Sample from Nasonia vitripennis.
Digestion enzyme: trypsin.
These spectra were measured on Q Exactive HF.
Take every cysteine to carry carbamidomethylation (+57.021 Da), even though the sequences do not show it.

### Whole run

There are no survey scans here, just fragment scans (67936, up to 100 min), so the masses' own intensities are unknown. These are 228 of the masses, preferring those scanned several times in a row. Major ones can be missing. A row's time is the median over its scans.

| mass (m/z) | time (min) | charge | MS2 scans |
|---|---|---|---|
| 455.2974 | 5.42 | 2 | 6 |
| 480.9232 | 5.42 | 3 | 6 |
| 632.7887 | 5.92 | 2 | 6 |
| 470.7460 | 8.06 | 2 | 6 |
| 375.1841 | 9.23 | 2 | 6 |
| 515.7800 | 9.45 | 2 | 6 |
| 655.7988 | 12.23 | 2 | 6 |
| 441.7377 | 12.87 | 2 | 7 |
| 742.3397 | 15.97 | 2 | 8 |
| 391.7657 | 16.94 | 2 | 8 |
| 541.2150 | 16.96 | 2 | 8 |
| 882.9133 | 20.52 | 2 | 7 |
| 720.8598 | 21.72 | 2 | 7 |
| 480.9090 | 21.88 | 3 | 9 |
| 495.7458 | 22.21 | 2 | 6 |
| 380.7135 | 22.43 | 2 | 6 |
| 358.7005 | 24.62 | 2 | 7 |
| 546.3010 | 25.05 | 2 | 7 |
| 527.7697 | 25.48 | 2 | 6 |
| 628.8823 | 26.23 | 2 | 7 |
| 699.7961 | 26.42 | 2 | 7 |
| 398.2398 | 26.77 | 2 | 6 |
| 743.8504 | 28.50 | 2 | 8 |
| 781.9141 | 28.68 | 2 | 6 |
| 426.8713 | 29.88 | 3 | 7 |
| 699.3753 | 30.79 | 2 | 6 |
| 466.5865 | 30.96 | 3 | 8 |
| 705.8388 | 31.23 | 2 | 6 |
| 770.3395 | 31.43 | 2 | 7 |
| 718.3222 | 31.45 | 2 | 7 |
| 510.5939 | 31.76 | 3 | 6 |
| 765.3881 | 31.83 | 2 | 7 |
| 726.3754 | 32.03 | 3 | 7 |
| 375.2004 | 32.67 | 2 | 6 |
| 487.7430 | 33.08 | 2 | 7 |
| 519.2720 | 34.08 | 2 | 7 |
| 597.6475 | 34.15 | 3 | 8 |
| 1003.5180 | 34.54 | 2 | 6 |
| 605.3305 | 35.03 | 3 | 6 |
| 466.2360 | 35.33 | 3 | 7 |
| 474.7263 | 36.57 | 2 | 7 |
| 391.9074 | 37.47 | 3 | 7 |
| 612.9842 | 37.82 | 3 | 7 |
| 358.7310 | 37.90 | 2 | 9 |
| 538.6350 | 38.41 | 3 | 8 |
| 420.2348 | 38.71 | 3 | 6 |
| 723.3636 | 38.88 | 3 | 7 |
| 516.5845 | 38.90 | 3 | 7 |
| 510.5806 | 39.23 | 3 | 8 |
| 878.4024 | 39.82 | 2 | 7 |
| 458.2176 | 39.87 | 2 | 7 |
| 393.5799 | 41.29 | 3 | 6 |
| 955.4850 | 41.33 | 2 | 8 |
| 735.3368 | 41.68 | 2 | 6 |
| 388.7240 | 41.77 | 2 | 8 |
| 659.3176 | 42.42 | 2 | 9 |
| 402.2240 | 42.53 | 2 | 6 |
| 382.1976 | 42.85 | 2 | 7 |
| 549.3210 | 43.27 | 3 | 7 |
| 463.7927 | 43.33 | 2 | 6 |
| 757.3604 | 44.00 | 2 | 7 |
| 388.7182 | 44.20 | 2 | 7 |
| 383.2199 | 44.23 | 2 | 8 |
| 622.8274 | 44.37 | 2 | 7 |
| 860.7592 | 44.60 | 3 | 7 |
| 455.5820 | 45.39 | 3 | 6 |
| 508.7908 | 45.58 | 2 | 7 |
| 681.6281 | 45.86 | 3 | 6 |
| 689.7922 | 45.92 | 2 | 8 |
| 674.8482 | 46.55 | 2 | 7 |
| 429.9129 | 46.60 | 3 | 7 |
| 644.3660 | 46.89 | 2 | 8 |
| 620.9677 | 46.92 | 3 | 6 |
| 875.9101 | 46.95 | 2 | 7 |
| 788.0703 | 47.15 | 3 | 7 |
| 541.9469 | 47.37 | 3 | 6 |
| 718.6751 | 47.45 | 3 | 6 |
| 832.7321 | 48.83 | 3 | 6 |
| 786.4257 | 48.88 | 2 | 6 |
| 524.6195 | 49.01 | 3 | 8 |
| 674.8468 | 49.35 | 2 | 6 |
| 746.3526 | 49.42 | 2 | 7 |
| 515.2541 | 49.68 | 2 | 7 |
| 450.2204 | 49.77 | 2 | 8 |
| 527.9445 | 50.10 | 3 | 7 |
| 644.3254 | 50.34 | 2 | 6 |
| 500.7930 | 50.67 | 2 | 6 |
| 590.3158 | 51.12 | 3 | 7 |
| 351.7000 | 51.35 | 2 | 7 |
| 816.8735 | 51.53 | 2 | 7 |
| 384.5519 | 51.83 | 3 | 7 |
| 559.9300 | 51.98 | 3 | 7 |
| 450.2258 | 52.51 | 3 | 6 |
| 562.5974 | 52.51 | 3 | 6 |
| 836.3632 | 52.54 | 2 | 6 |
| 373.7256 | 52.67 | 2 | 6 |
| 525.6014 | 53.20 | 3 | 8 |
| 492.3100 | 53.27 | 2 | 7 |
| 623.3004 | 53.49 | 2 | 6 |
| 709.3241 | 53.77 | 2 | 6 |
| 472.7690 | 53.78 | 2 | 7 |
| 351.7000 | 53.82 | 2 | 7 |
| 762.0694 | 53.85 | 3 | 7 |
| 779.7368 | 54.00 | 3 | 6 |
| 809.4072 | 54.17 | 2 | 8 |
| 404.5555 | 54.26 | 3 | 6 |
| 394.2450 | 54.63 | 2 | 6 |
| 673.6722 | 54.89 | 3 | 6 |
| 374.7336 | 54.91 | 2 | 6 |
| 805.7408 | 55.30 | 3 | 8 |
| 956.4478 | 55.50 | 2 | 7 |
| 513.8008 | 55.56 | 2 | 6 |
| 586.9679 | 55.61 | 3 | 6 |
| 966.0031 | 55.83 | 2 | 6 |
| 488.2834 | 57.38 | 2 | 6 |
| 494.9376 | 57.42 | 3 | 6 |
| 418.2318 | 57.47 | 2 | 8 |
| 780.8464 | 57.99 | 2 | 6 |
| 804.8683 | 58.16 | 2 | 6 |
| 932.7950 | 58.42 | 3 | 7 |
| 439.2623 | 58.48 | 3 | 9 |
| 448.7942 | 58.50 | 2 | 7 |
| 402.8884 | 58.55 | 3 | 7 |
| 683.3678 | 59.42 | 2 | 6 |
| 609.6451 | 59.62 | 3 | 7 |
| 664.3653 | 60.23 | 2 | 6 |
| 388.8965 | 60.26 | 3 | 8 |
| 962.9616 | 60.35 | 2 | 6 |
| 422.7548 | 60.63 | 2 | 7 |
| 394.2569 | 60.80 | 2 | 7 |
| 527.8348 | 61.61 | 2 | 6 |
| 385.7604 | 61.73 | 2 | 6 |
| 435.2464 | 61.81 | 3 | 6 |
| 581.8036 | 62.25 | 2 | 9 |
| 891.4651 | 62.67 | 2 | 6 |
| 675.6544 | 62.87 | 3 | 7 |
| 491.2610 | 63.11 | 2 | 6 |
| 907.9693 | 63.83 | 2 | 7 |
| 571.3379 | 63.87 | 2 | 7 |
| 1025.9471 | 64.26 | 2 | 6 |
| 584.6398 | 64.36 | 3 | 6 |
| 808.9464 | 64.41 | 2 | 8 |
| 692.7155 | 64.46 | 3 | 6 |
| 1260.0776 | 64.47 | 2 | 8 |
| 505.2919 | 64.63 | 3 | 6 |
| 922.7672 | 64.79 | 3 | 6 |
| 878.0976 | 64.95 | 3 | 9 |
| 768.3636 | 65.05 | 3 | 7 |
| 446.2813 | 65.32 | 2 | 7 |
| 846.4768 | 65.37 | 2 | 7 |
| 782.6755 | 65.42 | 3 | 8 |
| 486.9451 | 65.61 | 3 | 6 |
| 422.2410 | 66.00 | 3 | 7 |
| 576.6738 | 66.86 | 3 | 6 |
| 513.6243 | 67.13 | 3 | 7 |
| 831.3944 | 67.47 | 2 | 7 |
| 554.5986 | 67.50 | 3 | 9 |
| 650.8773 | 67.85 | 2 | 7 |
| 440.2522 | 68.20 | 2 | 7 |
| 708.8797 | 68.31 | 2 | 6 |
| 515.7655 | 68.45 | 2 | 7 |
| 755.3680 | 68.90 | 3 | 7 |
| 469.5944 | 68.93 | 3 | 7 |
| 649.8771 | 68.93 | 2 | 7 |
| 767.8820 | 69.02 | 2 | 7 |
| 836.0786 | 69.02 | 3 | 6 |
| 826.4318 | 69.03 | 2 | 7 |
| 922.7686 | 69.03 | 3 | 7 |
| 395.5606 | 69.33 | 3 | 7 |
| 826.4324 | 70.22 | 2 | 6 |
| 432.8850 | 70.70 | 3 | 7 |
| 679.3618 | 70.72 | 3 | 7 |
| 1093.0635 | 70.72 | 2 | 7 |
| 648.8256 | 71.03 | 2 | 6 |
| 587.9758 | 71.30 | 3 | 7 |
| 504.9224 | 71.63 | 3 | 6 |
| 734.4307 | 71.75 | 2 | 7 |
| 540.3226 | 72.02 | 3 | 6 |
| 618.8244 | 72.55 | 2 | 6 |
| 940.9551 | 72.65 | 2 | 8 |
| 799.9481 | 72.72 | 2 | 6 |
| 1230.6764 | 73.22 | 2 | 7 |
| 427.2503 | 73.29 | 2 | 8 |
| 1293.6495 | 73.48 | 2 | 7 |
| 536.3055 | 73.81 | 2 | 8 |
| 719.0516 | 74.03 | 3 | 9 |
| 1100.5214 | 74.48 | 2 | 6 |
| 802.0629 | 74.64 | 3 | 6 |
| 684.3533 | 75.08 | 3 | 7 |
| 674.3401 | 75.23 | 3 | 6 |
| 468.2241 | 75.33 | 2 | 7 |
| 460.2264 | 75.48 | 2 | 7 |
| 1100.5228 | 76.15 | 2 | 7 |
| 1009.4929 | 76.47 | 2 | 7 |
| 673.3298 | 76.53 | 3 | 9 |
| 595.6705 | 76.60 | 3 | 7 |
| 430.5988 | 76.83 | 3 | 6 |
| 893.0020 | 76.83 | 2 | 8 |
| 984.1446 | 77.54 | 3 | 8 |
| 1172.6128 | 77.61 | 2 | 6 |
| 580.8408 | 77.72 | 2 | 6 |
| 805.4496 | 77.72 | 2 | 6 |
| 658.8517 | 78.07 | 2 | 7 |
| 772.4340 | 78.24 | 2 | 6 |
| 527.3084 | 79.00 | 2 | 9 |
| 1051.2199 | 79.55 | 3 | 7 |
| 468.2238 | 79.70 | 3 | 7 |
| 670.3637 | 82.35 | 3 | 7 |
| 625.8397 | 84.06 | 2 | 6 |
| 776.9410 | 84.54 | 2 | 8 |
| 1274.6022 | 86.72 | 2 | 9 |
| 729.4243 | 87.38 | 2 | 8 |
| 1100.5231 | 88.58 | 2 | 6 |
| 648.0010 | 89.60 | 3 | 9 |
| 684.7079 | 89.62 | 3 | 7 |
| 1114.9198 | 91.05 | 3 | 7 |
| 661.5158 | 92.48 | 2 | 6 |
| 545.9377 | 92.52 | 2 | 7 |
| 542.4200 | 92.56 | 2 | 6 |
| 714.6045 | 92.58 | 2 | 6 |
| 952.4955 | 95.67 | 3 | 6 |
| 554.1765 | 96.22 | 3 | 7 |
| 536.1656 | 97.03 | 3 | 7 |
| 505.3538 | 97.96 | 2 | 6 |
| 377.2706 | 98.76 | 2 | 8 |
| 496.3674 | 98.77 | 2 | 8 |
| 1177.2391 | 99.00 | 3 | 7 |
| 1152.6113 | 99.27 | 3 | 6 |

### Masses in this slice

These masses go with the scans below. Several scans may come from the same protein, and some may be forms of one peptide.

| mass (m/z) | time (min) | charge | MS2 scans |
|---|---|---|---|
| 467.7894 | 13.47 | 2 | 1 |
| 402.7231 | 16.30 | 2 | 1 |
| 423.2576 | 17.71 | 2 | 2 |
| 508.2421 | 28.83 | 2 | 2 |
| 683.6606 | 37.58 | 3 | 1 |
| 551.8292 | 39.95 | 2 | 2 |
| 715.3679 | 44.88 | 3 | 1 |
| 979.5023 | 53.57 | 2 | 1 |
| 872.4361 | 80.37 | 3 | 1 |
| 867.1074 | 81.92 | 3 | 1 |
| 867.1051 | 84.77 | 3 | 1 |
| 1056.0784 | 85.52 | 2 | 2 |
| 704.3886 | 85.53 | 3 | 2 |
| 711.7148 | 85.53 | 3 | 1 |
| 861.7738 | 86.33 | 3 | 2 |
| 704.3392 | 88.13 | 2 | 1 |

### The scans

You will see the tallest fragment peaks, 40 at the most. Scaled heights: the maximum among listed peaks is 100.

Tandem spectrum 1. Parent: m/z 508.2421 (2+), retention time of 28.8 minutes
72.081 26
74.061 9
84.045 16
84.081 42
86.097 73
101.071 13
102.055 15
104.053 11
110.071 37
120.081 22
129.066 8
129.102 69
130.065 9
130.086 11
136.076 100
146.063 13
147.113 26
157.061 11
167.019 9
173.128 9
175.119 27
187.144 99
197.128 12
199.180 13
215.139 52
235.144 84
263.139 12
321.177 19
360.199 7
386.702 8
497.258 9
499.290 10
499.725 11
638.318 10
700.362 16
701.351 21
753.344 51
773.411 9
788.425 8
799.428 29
Sequences that fit:
1) YVDMSVSSK	99%
From: Oligomycin sensitivity conferral protein (100117146, A0A7M6UP33)
Explained peaks:
- imm(V), 72.08
- imm(K-NH3), 84.08
- imm(M), 104.05
- y1-H2O, 129.10
- y1-NH3, 130.09
- imm(Y), 136.08
- y1, 147.11
- a2, 235.14
- b2, 263.14
- y3, 321.18
- precursor-NH3^2, 499.73
- y6, 638.32
- y7, 753.34

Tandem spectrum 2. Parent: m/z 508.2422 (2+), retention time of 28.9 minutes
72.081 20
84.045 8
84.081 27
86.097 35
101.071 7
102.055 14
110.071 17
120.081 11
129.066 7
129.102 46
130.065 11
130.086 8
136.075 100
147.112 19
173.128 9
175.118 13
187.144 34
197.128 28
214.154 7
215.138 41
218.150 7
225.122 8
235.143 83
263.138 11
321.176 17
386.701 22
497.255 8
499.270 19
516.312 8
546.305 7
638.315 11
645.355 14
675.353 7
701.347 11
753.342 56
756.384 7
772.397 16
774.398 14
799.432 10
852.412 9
The same precursor as scan 1 and at about the same time. The peaks in common include scan 1's b2, y1, y3, y6 and y7.
Sequences that fit:
1) YVDMSVSSK	99%
From: Oligomycin sensitivity conferral protein (100117146, A0A7M6UP33)
Explained peaks:
- imm(V), 72.08
- imm(K-NH3), 84.08
- y1-H2O, 129.10
- y1-NH3, 130.09
- imm(Y), 136.08
- y1, 147.11
- a2, 235.14
- b2, 263.14
- y3, 321.18
- y6, 638.32
- y7, 753.34
- y8, 852.41

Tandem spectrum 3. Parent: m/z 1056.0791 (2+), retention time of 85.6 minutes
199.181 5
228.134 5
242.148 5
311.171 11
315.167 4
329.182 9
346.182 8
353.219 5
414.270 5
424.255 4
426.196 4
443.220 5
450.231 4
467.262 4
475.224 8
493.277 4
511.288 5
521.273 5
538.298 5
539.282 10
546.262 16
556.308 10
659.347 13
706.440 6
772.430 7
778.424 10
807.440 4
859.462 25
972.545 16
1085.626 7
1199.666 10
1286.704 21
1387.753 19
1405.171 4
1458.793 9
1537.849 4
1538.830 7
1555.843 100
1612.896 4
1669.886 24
Sequences that fit:
1) IGASLNPATSNLLSLLAENGR	99%
From: Oligomycin sensitivity conferral protein (100117146, A0A7M6UP33)
Explained peaks:
- int. LN, 228.13
- b3, 242.15
- b4-H2O, 311.17
- int. SLN, 315.17
- b4, 329.18
- y3, 346.18
- b5-H2O, 424.26
- y4, 475.22
- b6-H2O, 538.30
- b6-NH3, 539.28
- y5, 546.26
- b6, 556.31
- y6, 659.35
- y7, 772.43
- y15^2, 778.42
- b9-H2O, 807.44
- y8, 859.46
- y9, 972.55
- y10, 1085.63
- y11, 1199.67
- y12, 1286.70
- y13, 1387.75
- y14, 1458.79
- y15, 1555.84
- y16, 1669.89

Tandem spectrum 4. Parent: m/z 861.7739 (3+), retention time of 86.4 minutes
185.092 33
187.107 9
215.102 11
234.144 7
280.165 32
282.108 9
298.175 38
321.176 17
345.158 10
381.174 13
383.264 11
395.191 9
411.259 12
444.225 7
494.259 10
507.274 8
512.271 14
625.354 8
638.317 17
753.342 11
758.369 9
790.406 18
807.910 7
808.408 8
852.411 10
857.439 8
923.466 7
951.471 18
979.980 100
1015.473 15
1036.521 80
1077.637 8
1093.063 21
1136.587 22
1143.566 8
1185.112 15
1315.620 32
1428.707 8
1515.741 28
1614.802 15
Relative to scan 2, the neutral mass is about 1567.83 Da heavier. The peaks in common include that scan's y3, y6, y7 and y8.
Sequences that fit:
1) VDPSIIGGMVVSIGDKYVDMSVSSK	99%
From: Oligomycin sensitivity conferral protein (100117146, A0A7M6UP33)
Explained peaks:
- int. PS, 185.09
- a2, 187.11
- b2, 215.10
- y2, 234.14
- int. PSI-H2O, 280.17
- int. PSI, 298.18
- y3, 321.18
- int. GGMV, 345.16
- b4-H2O, 381.17
- int. PSII, 411.26
- b5-H2O, 494.26
- y5, 507.27
- b5, 512.27
- b6, 625.35
- y6, 638.32
- y7, 753.34
- y14^2, 758.37
- y23^3, 790.41
- y15^2, 807.91
- y15^2 13C, 808.41
- y8, 852.41
- y16^2, 857.44
- y18^2, 951.47
- y19^2, 979.98
- y9, 1015.47
- y20^2, 1036.52
- y21^2, 1093.06
- y22^2, 1136.59
- y10, 1143.57
- y23^2, 1185.11
- y12, 1315.62
- y13, 1428.71
- y14, 1515.74
- y15, 1614.80

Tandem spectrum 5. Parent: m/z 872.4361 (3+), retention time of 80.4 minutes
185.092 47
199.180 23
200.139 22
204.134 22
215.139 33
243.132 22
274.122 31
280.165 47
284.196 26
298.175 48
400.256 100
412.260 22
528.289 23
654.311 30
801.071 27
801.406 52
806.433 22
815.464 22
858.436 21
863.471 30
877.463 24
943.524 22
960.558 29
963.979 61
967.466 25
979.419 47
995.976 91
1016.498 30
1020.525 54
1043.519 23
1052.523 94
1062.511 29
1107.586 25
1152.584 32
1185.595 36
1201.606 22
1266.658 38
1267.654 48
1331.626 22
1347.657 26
Relative to scan 4, this peptide measures about 31.99 Da heavier. Shifted by that mass, divided by the ion's charge: scan 4's y18^2 to 967.47, y19^2 to 995.98, y20^2 to 1052.52, y22^2 to 1152.58, y23^3 to 801.07.
Sequences that fit:
1) VDPSIIGGM(+15.99)VVSIGDKYVDM(+15.99)SVSSK	90%
From: Oligomycin sensitivity conferral protein (100117146, A0A7M6UP33)
Explained peaks:
- int. PSI-H2O, 280.17
- int. IIG, 284.20
- int. PSI, 298.18
- y6, 654.31
- y23^3, 801.07
- y23^3 13C, 801.41
- y19-CH4SO^2, 963.98
- y18^2, 967.47
- y19^2, 995.98
- y20-CH4SO^2, 1020.53
- y20-H2O^2, 1043.52
- y20^2, 1052.52
- y22^2, 1152.58
- b13-H2O, 1266.66
- b13-H2O 13C, 1267.65
- y12, 1331.63

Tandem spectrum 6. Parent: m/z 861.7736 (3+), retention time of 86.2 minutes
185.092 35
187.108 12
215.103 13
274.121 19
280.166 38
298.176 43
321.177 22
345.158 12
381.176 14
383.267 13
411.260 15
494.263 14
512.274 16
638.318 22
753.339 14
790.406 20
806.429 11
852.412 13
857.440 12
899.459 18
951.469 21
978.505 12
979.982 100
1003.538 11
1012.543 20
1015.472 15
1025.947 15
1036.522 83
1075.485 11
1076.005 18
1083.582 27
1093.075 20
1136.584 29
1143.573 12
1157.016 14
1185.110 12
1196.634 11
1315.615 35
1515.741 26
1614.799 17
The same precursor as scan 4 and at about the same time. Shared peaks include that scan's y16^2, y18^2, y19^2, y20^2, y21^2, y22^2, y23^2 and y23^3.
Sequences that fit:
1) VDPSIIGGMVVSIGDKYVDMSVSSK	99%
From: Oligomycin sensitivity conferral protein (100117146, A0A7M6UP33)
Explained peaks:
- int. PS, 185.09
- a2, 187.11
- b2, 215.10
- int. PSI-H2O, 280.17
- int. PSI, 298.18
- y3, 321.18
- int. GGMV, 345.16
- b4-H2O, 381.18
- int. PSII, 411.26
- b5-H2O, 494.26
- b5, 512.27
- y6, 638.32
- y7, 753.34
- y23^3, 790.41
- y8, 852.41
- y16^2, 857.44
- y18^2, 951.47
- y19^2, 979.98
- y9, 1015.47
- y20^2, 1036.52
- y21^2, 1093.08
- y22^2, 1136.58
- y10, 1143.57
- y23^2, 1185.11
- y12, 1315.62
- y14, 1515.74
- y15, 1614.80

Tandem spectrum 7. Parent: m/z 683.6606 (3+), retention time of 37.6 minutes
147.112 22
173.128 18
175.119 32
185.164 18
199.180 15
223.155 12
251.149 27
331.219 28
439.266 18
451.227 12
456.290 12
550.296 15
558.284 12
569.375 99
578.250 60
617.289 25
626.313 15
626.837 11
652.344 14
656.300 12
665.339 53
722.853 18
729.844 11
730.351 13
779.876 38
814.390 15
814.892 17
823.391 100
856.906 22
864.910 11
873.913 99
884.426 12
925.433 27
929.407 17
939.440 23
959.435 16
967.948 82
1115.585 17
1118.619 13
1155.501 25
Sequences that fit: none found

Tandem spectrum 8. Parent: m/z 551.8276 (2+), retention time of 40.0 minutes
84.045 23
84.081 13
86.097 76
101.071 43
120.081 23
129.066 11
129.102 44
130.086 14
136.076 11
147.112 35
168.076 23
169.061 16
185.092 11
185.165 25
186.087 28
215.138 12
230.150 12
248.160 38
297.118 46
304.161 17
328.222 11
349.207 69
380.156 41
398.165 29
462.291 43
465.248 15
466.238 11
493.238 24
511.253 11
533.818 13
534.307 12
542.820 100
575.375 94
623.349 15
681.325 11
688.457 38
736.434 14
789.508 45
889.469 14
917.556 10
Sequences that fit:
1) QGQTILLTTK	99%
From: Oligomycin sensitivity conferral protein (100117146, A0A7M6UP33)
Explained peaks:
- imm(Q-NH3), 84.05
- imm(K-NH3), 84.08
- imm(L/I), 86.10
- a1, 101.07
- y1-H2O, 129.10
- y1-NH3, 130.09
- y1, 147.11
- b2-H2O, 168.08
- b2-NH3, 169.06
- b2, 186.09
- int. TI, 215.14
- y2-H2O, 230.15
- y2, 248.16
- b3-NH3, 297.12
- int. TIL, 328.22
- y3, 349.21
- b4-NH3, 398.17
- y4, 462.29
- b5-NH3, 511.25
- precursor-H2O^2, 542.82
- y5, 575.38
- b6-H2O, 623.35
- y6, 688.46
- b7-H2O, 736.43
- y7, 789.51
- y8, 917.56

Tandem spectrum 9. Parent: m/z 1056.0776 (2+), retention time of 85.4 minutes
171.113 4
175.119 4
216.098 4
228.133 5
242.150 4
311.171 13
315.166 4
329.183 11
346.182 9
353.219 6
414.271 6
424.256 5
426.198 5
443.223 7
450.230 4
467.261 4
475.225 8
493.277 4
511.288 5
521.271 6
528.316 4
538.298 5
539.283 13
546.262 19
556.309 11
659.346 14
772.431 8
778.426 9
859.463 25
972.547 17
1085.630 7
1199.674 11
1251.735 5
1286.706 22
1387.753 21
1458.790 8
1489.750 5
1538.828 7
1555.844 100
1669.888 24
Same precursor as scan 3 and at about the same time. Recurring here: scan 3's y10, y11, y12, y13, y14, y15, y15^2 and y16.
Sequences that fit:
1) IGASLNPATSNLLSLLAENGR	99%
From: Oligomycin sensitivity conferral protein (100117146, A0A7M6UP33)
Explained peaks:
- b2, 171.11
- y1, 175.12
- int. GAS, 216.10
- int. LN, 228.13
- b3, 242.15
- b4-H2O, 311.17
- int. SLN, 315.17
- b4, 329.18
- y3, 346.18
- b5-H2O, 424.26
- y4, 475.23
- a6, 528.32
- b6-H2O, 538.30
- b6-NH3, 539.28
- y5, 546.26
- b6, 556.31
- y6, 659.35
- y7, 772.43
- y15^2, 778.43
- y8, 859.46
- y9, 972.55
- y10, 1085.63
- y11, 1199.67
- y12, 1286.71
- y13, 1387.75
- y14, 1458.79
- y15-NH3, 1538.83
- y15, 1555.84
- y16, 1669.89

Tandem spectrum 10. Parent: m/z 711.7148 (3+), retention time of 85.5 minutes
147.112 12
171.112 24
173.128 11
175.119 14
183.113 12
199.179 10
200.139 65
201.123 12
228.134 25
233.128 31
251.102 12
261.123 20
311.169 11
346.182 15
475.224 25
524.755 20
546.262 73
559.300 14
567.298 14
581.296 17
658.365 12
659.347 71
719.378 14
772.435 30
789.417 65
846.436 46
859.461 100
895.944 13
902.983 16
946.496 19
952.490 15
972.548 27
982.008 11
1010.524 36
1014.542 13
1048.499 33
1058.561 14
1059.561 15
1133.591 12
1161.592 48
Sequences that fit: no confident match

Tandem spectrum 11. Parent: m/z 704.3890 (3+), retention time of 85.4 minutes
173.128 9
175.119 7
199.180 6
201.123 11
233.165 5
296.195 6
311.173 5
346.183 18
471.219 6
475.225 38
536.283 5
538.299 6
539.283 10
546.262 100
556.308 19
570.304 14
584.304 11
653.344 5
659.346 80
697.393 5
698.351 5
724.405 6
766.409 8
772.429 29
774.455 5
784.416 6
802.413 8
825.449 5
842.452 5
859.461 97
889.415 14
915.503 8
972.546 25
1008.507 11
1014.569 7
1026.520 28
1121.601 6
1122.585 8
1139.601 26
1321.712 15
Same neutral mass as scan 3, in a different charge state and at about the same time. Shared peaks include that scan's b6, y3, y4, y5, y6, y7, y8 and y9.
Sequences that fit:
1) IGASLNPATSNLLSLLAENGR	99%
From: Oligomycin sensitivity conferral protein (100117146, A0A7M6UP33)
Explained peaks:
- int. SL-CO, 173.13
- y1, 175.12
- int. SL, 201.12
- b4-H2O, 311.17
- y3, 346.18
- int. PATSN, 471.22
- y4, 475.23
- b6-H2O, 538.30
- b6-NH3, 539.28
- y5, 546.26
- b6, 556.31
- int. PATSNL, 584.30
- y6, 659.35
- y7, 772.43
- b9, 825.45
- y8, 859.46
- y9, 972.55
- b11-H2O, 1008.51
- b11, 1026.52
- b12-H2O, 1121.60
- b12-NH3, 1122.59
- b12, 1139.60
- b14-H2O, 1321.71

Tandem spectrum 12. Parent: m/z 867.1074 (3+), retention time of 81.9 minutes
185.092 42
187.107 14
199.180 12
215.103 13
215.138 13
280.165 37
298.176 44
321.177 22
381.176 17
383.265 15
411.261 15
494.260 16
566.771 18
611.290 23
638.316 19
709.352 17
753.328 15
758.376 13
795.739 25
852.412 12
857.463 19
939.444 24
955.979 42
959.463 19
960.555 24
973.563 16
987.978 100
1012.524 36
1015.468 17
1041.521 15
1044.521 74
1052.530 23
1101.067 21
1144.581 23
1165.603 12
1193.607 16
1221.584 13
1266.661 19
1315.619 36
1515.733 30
Compared with scan 5, this peptide measures about 15.99 Da lighter. Shifted by that mass, divided by the ion's charge: scan 5's y6 to 638.32, y12 to 1315.62, y18^2 to 959.46, y19^2 to 987.98, y20^2 to 1044.52.
Sequences that fit:
1) VDPSIIGGM(+15.99)VVSIGDKYVDMSVSSK	99%
From: Oligomycin sensitivity conferral protein (100117146, A0A7M6UP33)
Explained peaks:
- int. PS, 185.09
- a2, 187.11
- b2, 215.10
- int. PSI-H2O, 280.17
- int. PSI, 298.18
- y3, 321.18
- b4-H2O, 381.18
- int. PSII, 411.26
- b5-H2O, 494.26
- y6, 638.32
- y14^2, 758.38
- y23^3, 795.74
- y8, 852.41
- y19-CH4SO^2, 955.98
- y18^2, 959.46
- y19^2, 987.98
- y20-CH4SO^2, 1012.52
- y9, 1015.47
- y20^2, 1044.52
- y21^2, 1101.07
- y22^2, 1144.58
- y12, 1315.62
- y14, 1515.73
Likely co-fragmented peptide: HIHPMTQFSAAITLLNSESEFVK [z=3] - y8 939.44, y9 1052.53, y10 1165.60, b11 1221.58, y11 1266.66

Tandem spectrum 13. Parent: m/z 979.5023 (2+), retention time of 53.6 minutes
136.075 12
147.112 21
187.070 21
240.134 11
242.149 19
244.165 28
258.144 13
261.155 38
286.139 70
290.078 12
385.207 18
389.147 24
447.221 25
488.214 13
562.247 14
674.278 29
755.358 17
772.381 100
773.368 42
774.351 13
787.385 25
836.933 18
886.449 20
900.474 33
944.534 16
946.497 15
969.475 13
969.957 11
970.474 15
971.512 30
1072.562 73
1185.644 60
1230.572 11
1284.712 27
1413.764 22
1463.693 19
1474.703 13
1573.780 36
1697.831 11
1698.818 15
Sequences that fit:
1) GEVVCEVITAKPLDADNK	99%
From: Oligomycin sensitivity conferral protein (100117146, A0A7M6UP33)
Explained peaks:
- y1, 147.11
- b2, 187.07
- a3, 258.14
- y2, 261.16
- b3, 286.14
- int. CE, 290.08
- b4, 385.21
- int. VCE, 389.15
- y4, 447.22
- int. EVVC, 488.21
- y5, 562.25
- b6, 674.28
- y7-NH3, 755.36
- y7, 772.38
- y15^2, 836.93
- y8, 900.47
- b9-H2O, 969.48
- b9-H2O 13C, 970.47
- y9, 971.51
- y10, 1072.56
- y11, 1185.64
- y12, 1284.71
- y13, 1413.76
- y14, 1573.78
- b16, 1697.83

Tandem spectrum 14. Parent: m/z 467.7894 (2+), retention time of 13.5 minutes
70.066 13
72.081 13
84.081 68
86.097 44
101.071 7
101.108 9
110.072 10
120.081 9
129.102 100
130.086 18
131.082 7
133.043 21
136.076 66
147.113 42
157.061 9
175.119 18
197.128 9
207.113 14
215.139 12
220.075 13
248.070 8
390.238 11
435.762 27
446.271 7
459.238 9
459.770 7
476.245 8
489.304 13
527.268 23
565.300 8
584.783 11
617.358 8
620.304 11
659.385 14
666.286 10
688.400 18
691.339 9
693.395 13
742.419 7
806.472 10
Sequences that fit:
1) KLKAEAFK	99%
From: Oligomycin sensitivity conferral protein (100117146, A0A7M6UP33)
Explained peaks:
- imm(K-NH3), 84.08
- imm(L/I), 86.10
- a1, 101.11
- imm(F), 120.08
- y1-H2O, 129.10
- y1-NH3, 130.09
- y1, 147.11
- y4-H2O, 476.25
- y5, 565.30
- y6, 693.40
- y7, 806.47

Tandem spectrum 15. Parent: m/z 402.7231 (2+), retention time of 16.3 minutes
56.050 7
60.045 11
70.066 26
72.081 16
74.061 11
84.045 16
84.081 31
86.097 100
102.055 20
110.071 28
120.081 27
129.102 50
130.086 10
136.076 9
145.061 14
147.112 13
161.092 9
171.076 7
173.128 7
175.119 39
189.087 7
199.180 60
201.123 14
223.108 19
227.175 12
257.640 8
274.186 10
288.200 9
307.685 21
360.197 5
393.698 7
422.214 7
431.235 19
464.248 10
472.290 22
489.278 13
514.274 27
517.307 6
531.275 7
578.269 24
Sequences that fit:
1) LIM(+15.99)AANR	99%
From: Oligomycin sensitivity conferral protein (100117146, A0A7M6UP33)
Explained peaks:
- imm(L/I), 86.10
- y1, 175.12
- a2, 199.18
- b2, 227.18
- y3, 360.20
- y4, 431.24
- y5-CH4SO, 514.27
- y5, 578.27

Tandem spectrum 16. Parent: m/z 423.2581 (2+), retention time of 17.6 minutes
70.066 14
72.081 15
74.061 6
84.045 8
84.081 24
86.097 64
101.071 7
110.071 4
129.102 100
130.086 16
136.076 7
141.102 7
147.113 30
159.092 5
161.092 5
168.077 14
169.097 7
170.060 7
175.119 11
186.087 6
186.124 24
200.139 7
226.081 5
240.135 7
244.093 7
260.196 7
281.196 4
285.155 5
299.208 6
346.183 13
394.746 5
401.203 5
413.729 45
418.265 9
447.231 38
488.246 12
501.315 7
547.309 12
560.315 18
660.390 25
Sequences that fit:
1) GKLESALK	99%
From: Oligomycin sensitivity conferral protein (100117146, A0A7M6UP33)
Explained peaks:
- imm(E-H2O), 84.05
- imm(K-NH3), 84.08
- imm(L/I), 86.10
- y1-H2O, 129.10
- y1-NH3, 130.09
- y1, 147.11
- b2-NH3, 169.10
- b2, 186.12
- y2, 260.20
- b3-H2O, 281.20
- b3, 299.21
- y7^2, 394.75
- int. LESA, 401.20
- y4, 418.27
- y5, 547.31
- y6, 660.39
Likely co-fragmented peptide: QGVLTNGR [z=2] - y1 175.12, b2 186.09, b3 285.16, y3 346.18, y4 447.23, y5 560.32

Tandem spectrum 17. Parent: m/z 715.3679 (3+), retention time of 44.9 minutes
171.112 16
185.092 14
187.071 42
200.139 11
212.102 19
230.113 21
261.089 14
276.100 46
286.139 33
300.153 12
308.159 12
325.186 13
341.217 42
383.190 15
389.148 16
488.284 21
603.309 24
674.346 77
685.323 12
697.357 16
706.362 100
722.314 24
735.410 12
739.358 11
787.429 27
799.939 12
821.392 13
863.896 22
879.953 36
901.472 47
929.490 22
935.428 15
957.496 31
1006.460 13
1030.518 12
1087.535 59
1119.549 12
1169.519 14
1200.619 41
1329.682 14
Sequences that fit:
1) GEVVCEVITAKPLDADNKGK picked at isotope +1	90%
From: Oligomycin sensitivity conferral protein (100117146, A0A7M6UP33)
Explained peaks:
- b2, 187.07
- b3, 286.14
- y6-NH3^2, 308.16
- y14^2, 735.41
- y15^2, 799.94
- y16^2, 879.95
- y17^2, 929.49
- y9, 957.50

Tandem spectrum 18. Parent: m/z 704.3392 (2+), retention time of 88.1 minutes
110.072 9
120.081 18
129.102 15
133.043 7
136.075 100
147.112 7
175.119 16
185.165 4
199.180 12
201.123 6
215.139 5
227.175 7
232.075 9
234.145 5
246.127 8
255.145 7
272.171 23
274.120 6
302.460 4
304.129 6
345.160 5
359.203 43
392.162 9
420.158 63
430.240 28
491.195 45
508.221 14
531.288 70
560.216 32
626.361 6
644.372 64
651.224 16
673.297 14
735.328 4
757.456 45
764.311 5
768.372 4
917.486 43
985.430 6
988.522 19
Sequences that fit: no peptide assigned

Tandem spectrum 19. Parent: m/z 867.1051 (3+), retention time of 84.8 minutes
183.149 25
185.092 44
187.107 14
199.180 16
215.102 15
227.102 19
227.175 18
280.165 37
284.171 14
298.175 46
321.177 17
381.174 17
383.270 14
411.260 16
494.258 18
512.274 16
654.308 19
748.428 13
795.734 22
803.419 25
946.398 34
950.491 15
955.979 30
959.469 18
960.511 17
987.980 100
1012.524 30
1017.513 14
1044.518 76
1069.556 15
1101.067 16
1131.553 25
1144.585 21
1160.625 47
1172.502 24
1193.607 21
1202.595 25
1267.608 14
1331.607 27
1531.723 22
Same precursor as scan 12, but 3 min later. A modification may sit on another residue here, which would move the fragments between the two sites. The peaks in common include that scan's b2, y3, y18^2, y19^2, y20^2, y21^2 and y22^2.
Sequences that fit:
1) VDPSIIGGMVVSIGDKYVDM(+15.99)SVSSK	90%
From: Oligomycin sensitivity conferral protein (100117146, A0A7M6UP33)
Explained peaks:
- int. PS, 185.09
- a2, 187.11
- int. II-CO, 199.18
- b2, 215.10
- int. II, 227.18
- int. PSI-H2O, 280.17
- int. PSI, 298.18
- y3, 321.18
- b4-H2O, 381.17
- int. PSII, 411.26
- b5-H2O, 494.26
- b5, 512.27
- y6, 654.31
- y19-CH4SO^2, 955.98
- y18^2, 959.47
- y19^2, 987.98
- y20-CH4SO^2, 1012.52
- y20^2, 1044.52
- y21^2, 1101.07
- b22-NH3^2, 1131.55
- y22^2, 1144.59
- y12-CH4SO, 1267.61
- y12, 1331.61
- y14, 1531.72
Likely co-fragmented peptide: GGHFAAFEEPELLANDVWSFVHK [z=3] - y2 284.17, y6 803.42, b9 946.40, y8 1017.51, b11 1172.50, y10 1202.60

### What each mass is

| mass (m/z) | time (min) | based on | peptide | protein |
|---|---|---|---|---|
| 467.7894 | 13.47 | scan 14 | KLKAEAFK | Oligomycin sensitivity conferral protein (A0A7M6UP33) |
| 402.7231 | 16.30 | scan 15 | LIM(+15.99)AANR | Oligomycin sensitivity conferral protein (A0A7M6UP33) |
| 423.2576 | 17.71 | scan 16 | GKLESALK | Oligomycin sensitivity conferral protein (A0A7M6UP33) |
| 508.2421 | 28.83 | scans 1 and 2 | YVDMSVSSK | Oligomycin sensitivity conferral protein (A0A7M6UP33) |
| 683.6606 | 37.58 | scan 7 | unknown | - |
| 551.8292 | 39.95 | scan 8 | QGQTILLTTK | Oligomycin sensitivity conferral protein (A0A7M6UP33) |
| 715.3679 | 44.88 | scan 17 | GEVVCEVITAKPLDADNKGK picked at isotope +1 | Oligomycin sensitivity conferral protein (A0A7M6UP33) |
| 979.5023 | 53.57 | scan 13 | GEVVCEVITAKPLDADNK | Oligomycin sensitivity conferral protein (A0A7M6UP33) |
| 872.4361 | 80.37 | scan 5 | VDPSIIGGM(+15.99)VVSIGDKYVDM(+15.99)SVSSK | Oligomycin sensitivity conferral protein (A0A7M6UP33) |
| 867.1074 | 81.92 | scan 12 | VDPSIIGGM(+15.99)VVSIGDKYVDMSVSSK | Oligomycin sensitivity conferral protein (A0A7M6UP33) |
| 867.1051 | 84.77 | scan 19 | VDPSIIGGMVVSIGDKYVDM(+15.99)SVSSK | Oligomycin sensitivity conferral protein (A0A7M6UP33) |
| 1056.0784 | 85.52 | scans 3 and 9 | IGASLNPATSNLLSLLAENGR | Oligomycin sensitivity conferral protein (A0A7M6UP33) |
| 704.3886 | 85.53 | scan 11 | IGASLNPATSNLLSLLAENGR | Oligomycin sensitivity conferral protein (A0A7M6UP33) |
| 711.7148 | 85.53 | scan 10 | unknown | - |
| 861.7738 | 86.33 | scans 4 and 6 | VDPSIIGGMVVSIGDKYVDMSVSSK | Oligomycin sensitivity conferral protein (A0A7M6UP33) |
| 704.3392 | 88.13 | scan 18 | unknown | - |

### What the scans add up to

- Scans 1, 2, 3, 4, 5, 6, 8, 9, 11, 12, 13, 14, 15, 16, 17 and 19: 9 peptides of Oligomycin sensitivity conferral protein (100117146, A0A7M6UP33). These scans cover residues 82-89, 91-111, 124-156 and 161-195 of its 207 residues.